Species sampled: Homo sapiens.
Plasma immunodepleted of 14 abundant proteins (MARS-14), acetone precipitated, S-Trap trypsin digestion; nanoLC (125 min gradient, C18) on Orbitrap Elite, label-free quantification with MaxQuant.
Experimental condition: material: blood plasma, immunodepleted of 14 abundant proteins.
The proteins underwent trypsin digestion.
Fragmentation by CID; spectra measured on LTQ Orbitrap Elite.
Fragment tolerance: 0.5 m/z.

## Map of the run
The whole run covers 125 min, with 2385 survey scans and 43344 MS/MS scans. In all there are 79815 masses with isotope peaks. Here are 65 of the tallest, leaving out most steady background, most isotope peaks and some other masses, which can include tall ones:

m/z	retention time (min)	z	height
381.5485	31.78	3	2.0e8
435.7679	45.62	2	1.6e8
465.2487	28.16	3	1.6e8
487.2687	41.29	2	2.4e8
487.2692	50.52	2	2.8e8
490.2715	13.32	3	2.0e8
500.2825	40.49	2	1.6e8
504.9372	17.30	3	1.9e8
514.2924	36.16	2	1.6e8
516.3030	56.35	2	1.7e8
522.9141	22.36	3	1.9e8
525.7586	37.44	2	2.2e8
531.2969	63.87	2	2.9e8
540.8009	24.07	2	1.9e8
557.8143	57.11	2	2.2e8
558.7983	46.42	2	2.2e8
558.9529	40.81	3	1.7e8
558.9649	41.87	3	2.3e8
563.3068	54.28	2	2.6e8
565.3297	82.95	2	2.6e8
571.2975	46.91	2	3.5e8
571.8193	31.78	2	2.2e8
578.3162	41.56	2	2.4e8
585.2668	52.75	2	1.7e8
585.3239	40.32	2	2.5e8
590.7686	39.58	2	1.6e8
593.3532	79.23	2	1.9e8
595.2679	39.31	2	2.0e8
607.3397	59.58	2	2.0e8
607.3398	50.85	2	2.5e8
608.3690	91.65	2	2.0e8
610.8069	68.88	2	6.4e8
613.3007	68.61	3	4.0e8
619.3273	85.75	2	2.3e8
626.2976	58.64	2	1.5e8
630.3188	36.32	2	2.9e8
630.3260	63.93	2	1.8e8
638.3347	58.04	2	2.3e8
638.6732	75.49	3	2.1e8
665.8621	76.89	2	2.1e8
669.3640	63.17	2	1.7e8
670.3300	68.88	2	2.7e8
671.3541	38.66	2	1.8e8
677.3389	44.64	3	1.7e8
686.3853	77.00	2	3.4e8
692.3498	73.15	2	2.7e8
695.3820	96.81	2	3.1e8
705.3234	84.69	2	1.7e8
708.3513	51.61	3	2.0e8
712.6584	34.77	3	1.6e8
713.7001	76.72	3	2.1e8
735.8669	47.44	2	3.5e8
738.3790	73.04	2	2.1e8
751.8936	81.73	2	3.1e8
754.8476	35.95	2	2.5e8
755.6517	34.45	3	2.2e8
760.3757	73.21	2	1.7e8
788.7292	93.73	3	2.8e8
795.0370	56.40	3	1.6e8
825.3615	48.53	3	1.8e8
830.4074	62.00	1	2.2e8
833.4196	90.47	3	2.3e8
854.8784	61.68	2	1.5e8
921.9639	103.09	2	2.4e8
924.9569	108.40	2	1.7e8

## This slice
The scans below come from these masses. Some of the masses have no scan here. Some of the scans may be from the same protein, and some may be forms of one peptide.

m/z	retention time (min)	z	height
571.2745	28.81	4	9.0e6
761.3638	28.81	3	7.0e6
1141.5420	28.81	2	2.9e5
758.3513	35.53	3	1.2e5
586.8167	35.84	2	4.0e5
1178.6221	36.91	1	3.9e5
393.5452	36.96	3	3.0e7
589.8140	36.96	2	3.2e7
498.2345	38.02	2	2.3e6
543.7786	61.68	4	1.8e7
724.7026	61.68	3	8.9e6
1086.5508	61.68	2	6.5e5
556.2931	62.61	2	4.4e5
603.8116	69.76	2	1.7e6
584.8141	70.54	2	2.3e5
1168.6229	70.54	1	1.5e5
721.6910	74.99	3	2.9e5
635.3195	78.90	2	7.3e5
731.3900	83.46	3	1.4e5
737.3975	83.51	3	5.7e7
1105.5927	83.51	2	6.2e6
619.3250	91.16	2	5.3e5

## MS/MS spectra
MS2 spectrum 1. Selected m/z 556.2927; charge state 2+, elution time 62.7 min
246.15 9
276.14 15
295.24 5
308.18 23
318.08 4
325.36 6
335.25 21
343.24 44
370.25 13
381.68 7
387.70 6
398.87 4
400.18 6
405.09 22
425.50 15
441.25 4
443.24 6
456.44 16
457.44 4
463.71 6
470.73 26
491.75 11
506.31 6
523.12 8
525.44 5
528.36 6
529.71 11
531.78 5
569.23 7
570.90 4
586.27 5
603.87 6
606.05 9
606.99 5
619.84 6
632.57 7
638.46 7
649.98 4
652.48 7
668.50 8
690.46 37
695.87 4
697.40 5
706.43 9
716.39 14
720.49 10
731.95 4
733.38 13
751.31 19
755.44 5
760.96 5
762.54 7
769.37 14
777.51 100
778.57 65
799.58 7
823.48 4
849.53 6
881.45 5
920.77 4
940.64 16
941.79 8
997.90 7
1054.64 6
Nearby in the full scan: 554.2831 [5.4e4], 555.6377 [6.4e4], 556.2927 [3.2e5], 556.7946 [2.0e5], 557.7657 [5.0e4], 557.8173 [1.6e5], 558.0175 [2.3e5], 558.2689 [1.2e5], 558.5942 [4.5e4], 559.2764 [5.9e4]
Interpretation: NGYSFSIPVK 99%
Source protein: Apolipoprotein B-100 (APOB, P04114)
Marked peaks:
246.15: y2
318.08: b3-NH3
325.36: y3-H2O
335.25: b3
343.24: y3
405.09: b4-NH3
456.44: y4
457.44: y4 iso1
470.73: y8^2+
525.44: y5-H2O
569.23: b5
690.46: y6
751.31: b7-H2O
769.37: b7
777.51: y7
778.57: y7 iso1
849.53: b8-NH3
940.64: y8
941.79: y8 iso1

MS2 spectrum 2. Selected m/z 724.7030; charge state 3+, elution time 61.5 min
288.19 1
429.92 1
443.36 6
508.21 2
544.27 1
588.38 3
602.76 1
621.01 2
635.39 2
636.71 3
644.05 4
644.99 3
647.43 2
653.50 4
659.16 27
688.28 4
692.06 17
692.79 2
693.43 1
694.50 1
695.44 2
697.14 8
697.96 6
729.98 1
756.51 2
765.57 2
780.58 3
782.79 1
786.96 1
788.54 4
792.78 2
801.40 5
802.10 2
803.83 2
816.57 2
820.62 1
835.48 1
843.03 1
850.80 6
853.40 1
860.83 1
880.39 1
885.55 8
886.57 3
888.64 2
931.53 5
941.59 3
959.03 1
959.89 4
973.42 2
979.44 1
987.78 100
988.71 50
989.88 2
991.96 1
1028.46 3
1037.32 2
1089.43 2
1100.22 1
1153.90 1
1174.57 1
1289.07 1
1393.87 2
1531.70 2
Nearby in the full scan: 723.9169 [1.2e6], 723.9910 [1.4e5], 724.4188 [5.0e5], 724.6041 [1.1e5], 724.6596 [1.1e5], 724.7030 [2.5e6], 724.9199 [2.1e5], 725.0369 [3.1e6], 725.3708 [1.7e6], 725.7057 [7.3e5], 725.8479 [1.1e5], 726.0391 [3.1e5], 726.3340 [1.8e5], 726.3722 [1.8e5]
Interpretation: VVGGC(cam)VAHPHSWPWQVSLR 99%
Source protein: Plasminogen (PLG, P00747)
Marked peaks:
443.36: y7^2+
692.06: y18^3+
697.14: y11^2+
780.58: b8
788.54: y6
850.80: y14^2+
885.55: y7
886.57: y7 iso1
987.78: y17^2+
1037.32: y18^2+

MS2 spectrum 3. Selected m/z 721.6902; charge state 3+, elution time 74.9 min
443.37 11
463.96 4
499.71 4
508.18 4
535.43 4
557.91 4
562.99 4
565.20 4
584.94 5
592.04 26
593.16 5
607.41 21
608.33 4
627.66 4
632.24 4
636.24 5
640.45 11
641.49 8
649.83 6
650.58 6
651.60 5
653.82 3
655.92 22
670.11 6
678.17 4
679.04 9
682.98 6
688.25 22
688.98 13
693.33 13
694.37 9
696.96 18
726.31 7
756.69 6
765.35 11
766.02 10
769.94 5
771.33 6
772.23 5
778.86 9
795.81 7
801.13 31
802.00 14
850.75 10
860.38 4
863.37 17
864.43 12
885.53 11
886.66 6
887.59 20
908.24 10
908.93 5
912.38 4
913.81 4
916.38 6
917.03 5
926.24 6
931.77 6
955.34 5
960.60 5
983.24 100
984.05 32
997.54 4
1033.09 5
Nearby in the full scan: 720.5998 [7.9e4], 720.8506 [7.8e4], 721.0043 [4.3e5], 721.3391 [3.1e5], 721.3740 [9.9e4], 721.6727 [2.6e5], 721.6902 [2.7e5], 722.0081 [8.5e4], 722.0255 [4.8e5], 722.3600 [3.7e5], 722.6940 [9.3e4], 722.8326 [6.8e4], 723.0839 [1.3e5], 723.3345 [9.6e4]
Interpretation: VVGGC(triox)VAHPHSWPWQVSLR 40%
Source protein: Plasminogen (PLG, P00747), if the peptide is right
Marked peaks:
443.37: y7^2+
655.92: y17^3+
696.96: y11^2+
765.35: y12^2+
801.13: y13^2+
850.75: y14^2+
885.53: y7
886.66: y7 iso1
983.24: y17^2+

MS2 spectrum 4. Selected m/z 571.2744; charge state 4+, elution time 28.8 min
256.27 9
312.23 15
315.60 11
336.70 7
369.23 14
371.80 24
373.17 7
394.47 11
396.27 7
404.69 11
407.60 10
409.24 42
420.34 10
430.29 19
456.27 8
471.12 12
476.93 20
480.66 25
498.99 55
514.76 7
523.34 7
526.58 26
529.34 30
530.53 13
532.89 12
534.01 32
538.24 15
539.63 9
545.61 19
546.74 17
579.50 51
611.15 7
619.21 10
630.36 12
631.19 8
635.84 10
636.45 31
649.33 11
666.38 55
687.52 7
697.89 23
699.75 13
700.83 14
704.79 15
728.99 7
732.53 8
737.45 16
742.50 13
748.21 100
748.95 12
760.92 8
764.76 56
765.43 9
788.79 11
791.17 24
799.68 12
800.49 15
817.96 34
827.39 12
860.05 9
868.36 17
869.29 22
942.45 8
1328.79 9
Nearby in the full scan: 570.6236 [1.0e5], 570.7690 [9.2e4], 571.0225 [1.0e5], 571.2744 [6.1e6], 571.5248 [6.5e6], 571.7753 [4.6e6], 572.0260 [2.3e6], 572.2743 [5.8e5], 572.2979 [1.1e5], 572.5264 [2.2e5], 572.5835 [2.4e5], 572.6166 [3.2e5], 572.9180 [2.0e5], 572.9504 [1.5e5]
Interpretation: RATTVTGTPC(cam)QDWAAQEPHR 99%
Source protein: Plasminogen (PLG, P00747)
Marked peaks:
312.23: y2
369.23: y6^2+
409.24: y3
430.29: b4
498.99: y12^3+
523.34: b10^2+
529.34: b5
530.53: b5 iso1
532.89: y13^3+
538.24: y4
619.21: y10^2+
630.36: b6
635.84: b12-H2O^2+
649.33: y5-NH3
666.38: y5
687.52: b7
699.75: y11^2+
728.99: b13-H2O^2+
737.45: y6
748.21: y12^2+
817.96: y14-H2O^2+

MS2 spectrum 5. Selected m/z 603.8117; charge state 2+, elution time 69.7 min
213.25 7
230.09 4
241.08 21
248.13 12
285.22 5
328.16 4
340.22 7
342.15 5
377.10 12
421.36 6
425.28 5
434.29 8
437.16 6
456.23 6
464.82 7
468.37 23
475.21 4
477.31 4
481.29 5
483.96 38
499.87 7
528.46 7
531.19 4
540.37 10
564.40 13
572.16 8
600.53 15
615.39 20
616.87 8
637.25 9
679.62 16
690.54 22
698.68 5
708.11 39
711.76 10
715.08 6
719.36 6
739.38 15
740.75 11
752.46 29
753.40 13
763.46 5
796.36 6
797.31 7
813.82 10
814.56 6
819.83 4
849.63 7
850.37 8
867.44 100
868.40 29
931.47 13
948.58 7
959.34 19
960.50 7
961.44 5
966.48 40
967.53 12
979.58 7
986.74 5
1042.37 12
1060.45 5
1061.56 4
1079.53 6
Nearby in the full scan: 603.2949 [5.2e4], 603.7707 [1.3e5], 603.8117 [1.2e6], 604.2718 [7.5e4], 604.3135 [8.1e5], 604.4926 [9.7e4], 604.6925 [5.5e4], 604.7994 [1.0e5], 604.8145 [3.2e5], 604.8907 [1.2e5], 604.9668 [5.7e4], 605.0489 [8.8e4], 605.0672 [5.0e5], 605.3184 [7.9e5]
Interpretation: (fo)-VLVDHFGYTK 75%
Source protein: Apolipoprotein B-100 (APOB, P04114), if the peptide is right
Marked peaks:
213.25: a2
230.09: y2-H2O
241.08: b2
248.13: y2
340.22: b3
377.10: y6^2+
434.29: y7^2+
437.16: b4-H2O
468.37: y4
483.96: y8^2+
540.37: y9^2+
615.39: y5
739.38: b6
752.46: y6
753.40: y6 iso1
796.36: b7
850.37: y7-NH3
867.44: y7
868.40: y7 iso1
931.47: a8
948.58: y8-H2O
959.34: b8
960.50: b8 iso1
966.48: y8
967.53: y8 iso1
1042.37: b9-H2O
1060.45: b9
1079.53: y9

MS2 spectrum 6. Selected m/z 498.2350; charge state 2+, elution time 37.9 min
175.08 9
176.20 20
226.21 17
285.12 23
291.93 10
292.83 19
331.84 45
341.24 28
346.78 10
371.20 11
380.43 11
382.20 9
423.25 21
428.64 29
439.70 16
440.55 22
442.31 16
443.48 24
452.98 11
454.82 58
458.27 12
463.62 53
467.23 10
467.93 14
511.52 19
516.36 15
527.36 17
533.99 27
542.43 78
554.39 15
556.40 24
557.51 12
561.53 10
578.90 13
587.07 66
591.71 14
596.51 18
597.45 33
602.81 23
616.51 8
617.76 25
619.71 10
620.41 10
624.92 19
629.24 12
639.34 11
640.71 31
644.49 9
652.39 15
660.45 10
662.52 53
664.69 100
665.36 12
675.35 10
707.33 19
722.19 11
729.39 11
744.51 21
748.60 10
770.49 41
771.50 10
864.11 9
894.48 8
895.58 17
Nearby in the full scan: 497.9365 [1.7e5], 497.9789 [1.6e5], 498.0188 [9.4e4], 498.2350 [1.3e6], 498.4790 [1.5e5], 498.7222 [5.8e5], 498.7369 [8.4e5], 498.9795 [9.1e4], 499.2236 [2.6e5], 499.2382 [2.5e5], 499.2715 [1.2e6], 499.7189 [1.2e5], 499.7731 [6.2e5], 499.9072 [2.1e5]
Interpretation: PQTDMTFR 30%
Source protein: Apolipoprotein B-100 (APOB, P04114), if the peptide is right
Marked peaks:
175.08: y1
226.21: b2
423.25: y3
442.31: b4
554.39: y4
770.49: y6
771.50: y6 iso1

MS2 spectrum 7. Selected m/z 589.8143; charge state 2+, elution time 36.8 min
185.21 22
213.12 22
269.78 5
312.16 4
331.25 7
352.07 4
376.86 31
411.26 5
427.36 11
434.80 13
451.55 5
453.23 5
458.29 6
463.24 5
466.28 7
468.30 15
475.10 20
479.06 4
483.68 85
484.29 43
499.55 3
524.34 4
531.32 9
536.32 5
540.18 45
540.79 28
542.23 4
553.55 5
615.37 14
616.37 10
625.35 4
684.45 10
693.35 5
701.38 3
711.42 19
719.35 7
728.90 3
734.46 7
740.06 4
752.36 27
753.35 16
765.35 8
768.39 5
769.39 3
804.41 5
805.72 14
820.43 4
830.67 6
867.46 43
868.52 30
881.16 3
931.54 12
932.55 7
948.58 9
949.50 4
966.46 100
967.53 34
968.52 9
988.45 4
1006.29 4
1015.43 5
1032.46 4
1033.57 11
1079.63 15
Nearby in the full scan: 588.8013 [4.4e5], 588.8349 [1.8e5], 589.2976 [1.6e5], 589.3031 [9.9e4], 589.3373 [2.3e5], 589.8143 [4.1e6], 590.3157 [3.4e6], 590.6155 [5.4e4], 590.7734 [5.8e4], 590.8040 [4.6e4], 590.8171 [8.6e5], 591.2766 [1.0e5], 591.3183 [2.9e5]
Interpretation: VLVDHFGYTK 99%
Source protein: Apolipoprotein B-100 (APOB, P04114)
Marked peaks:
185.21: a2
213.12: b2
312.16: b3
376.86: y6^2+
411.26: y3
427.36: b4
468.30: y4
483.68: y8^2+
531.32: y9-H2O^2+
536.32: a5
540.18: y9^2+
615.37: y5
693.35: b6-H2O
711.42: b6
734.46: y6-H2O
752.36: y6
753.35: y6 iso1
768.39: b7
867.46: y7
868.52: y7 iso1
931.54: b8
932.55: b8 iso1
948.58: y8-H2O
966.46: y8
967.53: y8 iso1
1032.46: b9
1079.63: y9

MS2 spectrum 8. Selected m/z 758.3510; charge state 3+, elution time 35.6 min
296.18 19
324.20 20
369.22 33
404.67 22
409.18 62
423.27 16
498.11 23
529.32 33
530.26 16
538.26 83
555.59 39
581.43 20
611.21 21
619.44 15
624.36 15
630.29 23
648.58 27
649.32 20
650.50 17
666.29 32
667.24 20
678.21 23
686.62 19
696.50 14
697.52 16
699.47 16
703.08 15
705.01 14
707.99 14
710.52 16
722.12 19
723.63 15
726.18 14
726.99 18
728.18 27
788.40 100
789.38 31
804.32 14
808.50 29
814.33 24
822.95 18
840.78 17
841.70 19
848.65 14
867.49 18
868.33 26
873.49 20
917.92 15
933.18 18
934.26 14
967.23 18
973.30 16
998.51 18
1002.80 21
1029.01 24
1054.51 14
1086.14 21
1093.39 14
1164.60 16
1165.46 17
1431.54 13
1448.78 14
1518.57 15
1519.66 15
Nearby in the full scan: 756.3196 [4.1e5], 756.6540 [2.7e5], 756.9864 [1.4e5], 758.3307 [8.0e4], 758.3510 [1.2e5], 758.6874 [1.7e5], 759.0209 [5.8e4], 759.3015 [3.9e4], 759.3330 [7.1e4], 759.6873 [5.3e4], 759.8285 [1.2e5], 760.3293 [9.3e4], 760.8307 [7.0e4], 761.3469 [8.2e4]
Against scan 4, this peptide measures about 9.04 Da lighter. Recurring here: that scan's b5, b6, y3, y4, y5, y6^2+ and y10^2+.
Interpretation: RATTVTGTPC(triox)QDWAAQEPHR 85%
Source protein: Plasminogen (PLG, P00747)
Marked peaks:
369.22: y6^2+
404.67: y7^2+
409.18: y3
529.32: b5
530.26: b5 iso1
538.26: y4
555.59: y9^2+
619.44: y10^2+
630.29: b6
649.32: y5-NH3 or y17^3+
666.29: y5
788.40: b8
789.38: b8 iso1
804.32: b15^2+
808.50: y7
867.49: b9-H2O
868.33: b16^2+
933.18: b17^2+
1164.60: b11

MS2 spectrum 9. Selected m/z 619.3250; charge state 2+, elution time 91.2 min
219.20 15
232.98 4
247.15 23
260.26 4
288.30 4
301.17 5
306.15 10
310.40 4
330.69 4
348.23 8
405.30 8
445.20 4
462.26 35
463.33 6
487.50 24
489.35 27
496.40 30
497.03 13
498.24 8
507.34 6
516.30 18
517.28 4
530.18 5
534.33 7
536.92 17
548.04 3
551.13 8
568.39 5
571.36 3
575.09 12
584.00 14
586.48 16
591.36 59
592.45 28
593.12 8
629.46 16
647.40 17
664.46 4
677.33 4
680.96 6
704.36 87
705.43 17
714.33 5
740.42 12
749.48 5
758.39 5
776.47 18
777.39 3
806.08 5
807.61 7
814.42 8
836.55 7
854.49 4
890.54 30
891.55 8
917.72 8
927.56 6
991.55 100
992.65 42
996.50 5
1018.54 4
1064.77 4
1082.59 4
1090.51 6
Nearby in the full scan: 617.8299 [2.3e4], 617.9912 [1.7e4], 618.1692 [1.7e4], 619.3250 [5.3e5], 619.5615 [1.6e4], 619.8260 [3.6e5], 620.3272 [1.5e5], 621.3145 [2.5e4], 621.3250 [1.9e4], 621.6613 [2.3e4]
Interpretation: FVTWIEGVMR 99%
Source protein: Plasminogen (PLG, P00747)
Marked peaks:
219.20: a2
247.15: b2
306.15: y2
348.23: b3
405.30: y3
445.20: y4-NH3
462.26: y4
463.33: y4 iso1
487.50: y8-H2O^2+
496.40: y8^2+
516.30: b4-H2O
534.33: b4
536.92: y9-H2O^2+
591.36: y5
592.45: y5 iso1
629.46: b5-H2O
647.40: b5
704.36: y6
705.43: y6 iso1
758.39: b6-H2O
776.47: b6
777.39: b6 iso1
890.54: y7
891.55: y7 iso1
991.55: y8
992.65: y8 iso1
1090.51: y9

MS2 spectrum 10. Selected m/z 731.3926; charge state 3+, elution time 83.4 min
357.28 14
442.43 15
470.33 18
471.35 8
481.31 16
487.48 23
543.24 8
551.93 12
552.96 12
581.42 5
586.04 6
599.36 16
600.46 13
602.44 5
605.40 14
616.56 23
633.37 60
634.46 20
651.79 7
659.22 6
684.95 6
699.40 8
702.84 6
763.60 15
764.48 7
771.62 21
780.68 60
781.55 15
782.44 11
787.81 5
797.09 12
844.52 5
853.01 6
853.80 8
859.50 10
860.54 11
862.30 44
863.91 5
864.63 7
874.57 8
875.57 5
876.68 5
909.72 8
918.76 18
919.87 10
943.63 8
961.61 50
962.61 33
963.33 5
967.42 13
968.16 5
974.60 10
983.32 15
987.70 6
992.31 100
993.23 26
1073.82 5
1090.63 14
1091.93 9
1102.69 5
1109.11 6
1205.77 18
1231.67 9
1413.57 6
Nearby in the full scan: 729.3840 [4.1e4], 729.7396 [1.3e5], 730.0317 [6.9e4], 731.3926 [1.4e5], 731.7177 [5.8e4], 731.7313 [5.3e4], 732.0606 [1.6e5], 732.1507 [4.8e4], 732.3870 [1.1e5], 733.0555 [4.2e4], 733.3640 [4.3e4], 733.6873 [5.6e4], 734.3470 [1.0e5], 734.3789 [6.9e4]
Interpretation: no reliable match

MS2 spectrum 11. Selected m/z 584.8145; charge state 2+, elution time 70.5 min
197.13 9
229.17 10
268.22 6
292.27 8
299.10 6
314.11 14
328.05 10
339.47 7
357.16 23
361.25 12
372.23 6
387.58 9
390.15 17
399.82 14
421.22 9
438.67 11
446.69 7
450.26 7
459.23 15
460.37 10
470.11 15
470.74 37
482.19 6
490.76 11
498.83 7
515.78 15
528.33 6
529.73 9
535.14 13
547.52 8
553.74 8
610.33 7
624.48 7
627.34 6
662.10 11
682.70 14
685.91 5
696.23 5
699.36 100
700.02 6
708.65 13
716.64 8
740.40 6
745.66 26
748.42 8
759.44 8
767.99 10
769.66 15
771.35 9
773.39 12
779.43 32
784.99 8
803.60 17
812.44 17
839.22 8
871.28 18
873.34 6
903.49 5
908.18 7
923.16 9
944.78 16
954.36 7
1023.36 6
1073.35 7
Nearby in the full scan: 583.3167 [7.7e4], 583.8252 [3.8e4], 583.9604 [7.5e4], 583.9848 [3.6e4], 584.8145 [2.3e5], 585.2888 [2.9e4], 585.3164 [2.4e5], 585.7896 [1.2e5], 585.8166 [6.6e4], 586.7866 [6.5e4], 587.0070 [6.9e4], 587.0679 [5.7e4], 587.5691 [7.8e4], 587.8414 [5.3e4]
Interpretation: (fo)-EAQLPVIENK 85%
Source protein: Plasminogen (PLG, P00747)
Marked peaks:
229.17: b2
357.16: b3
372.23: y3-H2O
390.15: y3
470.11: b4
470.74: y8^2+
699.36: y6
779.43: b7
812.44: y7

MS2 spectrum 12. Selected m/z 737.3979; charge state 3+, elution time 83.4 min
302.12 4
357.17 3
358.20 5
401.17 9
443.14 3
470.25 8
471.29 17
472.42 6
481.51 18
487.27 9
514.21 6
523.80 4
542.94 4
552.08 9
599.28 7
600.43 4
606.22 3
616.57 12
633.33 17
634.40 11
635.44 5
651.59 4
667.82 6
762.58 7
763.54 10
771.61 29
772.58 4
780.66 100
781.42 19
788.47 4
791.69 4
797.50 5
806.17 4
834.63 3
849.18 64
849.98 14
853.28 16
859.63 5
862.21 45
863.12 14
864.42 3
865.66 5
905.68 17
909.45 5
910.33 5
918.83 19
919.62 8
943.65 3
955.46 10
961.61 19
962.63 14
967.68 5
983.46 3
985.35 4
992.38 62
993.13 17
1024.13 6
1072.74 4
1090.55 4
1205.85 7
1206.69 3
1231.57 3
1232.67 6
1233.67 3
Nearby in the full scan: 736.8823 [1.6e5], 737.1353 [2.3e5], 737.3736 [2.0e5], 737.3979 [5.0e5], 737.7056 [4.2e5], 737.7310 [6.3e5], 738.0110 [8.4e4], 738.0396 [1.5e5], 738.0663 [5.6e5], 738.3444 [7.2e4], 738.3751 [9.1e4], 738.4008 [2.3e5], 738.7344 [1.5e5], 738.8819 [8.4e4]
Interpretation: QVFLYPEKDEPTYILNIK 99%
Source protein: Apolipoprotein B-100 (APOB, P04114)
Marked peaks:
358.20: b3-NH3
471.29: b4-NH3
472.42: b4-NH3 iso1
481.51: y8^2+
487.27: y4
552.08: b9-H2O^2+
616.57: b10-H2O^2+
633.33: b5-H2O
763.54: y6
771.61: y13-H2O^2+
780.66: y13^2+
806.17: b13^2+
862.21: y14^2+
864.42: y7
918.83: y15^2+ or b15^2+
943.65: y8-H2O
961.61: y8
962.63: y8 iso1
992.38: y16^2+
1090.55: y9
1205.85: y10
1206.69: y10 iso1

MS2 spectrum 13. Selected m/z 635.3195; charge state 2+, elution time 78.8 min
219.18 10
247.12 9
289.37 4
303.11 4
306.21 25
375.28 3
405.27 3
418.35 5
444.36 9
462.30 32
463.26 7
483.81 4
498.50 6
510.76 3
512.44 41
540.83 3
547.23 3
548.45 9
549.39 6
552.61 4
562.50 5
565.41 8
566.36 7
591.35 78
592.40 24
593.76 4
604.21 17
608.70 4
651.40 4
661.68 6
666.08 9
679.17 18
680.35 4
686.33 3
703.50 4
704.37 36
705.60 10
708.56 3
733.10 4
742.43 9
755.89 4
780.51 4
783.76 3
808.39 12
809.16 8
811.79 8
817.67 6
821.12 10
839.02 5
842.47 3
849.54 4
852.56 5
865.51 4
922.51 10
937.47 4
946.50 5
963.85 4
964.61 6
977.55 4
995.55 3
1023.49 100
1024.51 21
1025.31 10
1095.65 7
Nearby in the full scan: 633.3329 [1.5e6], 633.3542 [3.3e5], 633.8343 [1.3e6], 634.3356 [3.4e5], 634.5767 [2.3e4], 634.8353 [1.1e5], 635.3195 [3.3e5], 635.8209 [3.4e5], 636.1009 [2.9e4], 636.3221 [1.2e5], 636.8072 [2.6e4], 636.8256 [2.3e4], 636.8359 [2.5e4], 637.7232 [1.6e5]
Relative to scan 9, this peptide measures about 31.99 Da heavier. The peaks in common include scan 9's b2, y2, y3, y4, y5 and y6. Shifted by that mass, divided by the ion's charge: that scan's b6 to 808.39, y7 to 922.51, y8 to 1023.49, y8^2+ to 512.44.
Interpretation: FVTW(diox)IEGVMR 90%
Source protein: Plasminogen (PLG, P00747)
Marked peaks:
219.18: a2
247.12: b2
306.21: y2
405.27: y3
444.36: y4-H2O
462.30: y4
463.26: y4 iso1
512.44: y8^2+
591.35: y5
592.40: y5 iso1
651.40: a5
686.33: y6-H2O
704.37: y6
808.39: b6
865.51: b7
922.51: y7
946.50: b8-H2O
964.61: b8
1023.49: y8
1024.51: y8 iso1
1095.65: b9

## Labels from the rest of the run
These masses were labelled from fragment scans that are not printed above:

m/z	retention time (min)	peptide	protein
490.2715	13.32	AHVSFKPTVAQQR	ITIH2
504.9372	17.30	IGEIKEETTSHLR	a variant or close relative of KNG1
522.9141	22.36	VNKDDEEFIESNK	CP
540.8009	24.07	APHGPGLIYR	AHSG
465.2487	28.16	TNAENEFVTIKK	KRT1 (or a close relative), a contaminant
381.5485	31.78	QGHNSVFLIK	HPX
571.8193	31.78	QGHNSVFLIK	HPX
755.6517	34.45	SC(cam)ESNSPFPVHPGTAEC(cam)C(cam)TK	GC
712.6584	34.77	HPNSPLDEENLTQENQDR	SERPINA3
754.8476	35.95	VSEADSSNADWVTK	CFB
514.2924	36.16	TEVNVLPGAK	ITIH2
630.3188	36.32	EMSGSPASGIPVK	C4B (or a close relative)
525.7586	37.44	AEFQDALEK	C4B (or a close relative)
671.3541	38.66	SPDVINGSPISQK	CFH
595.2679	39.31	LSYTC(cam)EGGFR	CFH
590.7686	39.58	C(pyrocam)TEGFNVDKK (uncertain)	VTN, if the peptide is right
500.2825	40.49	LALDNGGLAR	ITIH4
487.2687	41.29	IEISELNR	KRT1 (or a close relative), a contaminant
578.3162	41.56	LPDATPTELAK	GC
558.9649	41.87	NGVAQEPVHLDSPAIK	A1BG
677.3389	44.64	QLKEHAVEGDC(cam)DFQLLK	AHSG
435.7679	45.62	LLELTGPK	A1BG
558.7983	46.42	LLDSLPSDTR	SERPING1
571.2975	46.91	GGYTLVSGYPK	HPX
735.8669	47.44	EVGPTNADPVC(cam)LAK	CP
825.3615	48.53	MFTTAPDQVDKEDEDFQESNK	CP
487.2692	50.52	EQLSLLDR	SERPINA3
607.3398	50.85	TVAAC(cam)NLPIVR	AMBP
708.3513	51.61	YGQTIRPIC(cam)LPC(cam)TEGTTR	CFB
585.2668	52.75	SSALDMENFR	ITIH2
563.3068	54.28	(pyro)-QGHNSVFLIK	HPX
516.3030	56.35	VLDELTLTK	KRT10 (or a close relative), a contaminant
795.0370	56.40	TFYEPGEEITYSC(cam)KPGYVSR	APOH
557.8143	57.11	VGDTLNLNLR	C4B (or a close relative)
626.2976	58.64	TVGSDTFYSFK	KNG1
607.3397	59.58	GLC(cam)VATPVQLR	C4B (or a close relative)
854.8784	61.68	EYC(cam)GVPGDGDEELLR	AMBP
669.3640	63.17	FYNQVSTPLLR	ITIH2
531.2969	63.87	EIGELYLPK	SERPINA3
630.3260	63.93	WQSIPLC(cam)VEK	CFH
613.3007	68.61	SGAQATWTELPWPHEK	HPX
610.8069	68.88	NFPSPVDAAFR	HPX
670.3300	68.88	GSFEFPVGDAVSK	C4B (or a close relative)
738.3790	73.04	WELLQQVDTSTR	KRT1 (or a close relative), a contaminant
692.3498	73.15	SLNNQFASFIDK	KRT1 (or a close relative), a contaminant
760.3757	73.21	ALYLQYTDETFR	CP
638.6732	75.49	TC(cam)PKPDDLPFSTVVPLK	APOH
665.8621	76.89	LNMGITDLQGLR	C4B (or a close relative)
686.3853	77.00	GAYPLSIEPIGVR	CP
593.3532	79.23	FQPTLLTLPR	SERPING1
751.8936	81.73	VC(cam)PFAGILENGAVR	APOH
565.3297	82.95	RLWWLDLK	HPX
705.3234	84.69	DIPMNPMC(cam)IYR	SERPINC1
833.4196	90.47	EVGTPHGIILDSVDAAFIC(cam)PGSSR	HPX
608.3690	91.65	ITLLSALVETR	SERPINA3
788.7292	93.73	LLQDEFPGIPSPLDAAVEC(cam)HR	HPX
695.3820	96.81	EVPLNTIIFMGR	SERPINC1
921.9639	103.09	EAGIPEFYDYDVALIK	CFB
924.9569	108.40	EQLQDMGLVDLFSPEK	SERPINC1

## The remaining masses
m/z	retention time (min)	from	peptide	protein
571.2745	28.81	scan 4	RATTVTGTPC(cam)QDWAAQEPHR	PLG
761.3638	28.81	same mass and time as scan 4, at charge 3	RATTVTGTPC(cam)QDWAAQEPHR	PLG
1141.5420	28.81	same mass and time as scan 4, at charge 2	RATTVTGTPC(cam)QDWAAQEPHR	PLG
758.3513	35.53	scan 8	RATTVTGTPC(triox)QDWAAQEPHR	PLG
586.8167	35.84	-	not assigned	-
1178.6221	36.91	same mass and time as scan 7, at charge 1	VLVDHFGYTK	APOB
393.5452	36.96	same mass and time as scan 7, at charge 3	VLVDHFGYTK	APOB
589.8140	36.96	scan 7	VLVDHFGYTK	APOB
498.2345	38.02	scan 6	PQTDMTFR (only a guess)	APOB, if the peptide is right
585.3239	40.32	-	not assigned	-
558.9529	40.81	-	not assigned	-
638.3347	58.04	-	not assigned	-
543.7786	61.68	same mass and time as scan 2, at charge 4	VVGGC(cam)VAHPHSWPWQVSLR	PLG
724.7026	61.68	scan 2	VVGGC(cam)VAHPHSWPWQVSLR	PLG
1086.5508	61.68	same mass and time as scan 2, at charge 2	VVGGC(cam)VAHPHSWPWQVSLR	PLG
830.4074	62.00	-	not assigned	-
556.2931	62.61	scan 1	NGYSFSIPVK	APOB
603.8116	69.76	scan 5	(fo)-VLVDHFGYTK (uncertain)	APOB, if the peptide is right
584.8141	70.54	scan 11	(fo)-EAQLPVIENK	PLG
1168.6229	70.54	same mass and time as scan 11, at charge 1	(fo)-EAQLPVIENK	PLG
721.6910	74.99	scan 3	VVGGC(triox)VAHPHSWPWQVSLR (only a guess)	PLG, if the peptide is right
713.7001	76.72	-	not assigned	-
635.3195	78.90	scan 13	FVTW(diox)IEGVMR	PLG
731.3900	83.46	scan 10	not assigned	-
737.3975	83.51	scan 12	QVFLYPEKDEPTYILNIK	APOB
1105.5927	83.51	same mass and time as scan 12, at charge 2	QVFLYPEKDEPTYILNIK	APOB
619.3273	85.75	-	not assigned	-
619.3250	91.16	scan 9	FVTWIEGVMR	PLG

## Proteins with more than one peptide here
- Scans 1, 7 and 12: 3 peptides of Apolipoprotein B-100 (APOB, P04114). These scans cover residues 140-157, 733-742 and 3715-3724 of its 4563 residues. Scans 5 and 6 may belong here too.
- Scans 2, 4, 8, 9, 11 and 13: 4 peptides of Plasminogen (PLG, P00747). These scans cover residues 493-512, 581-599, 718-727 and 799-808 of its 810 residues. Scan 3 may belong here too.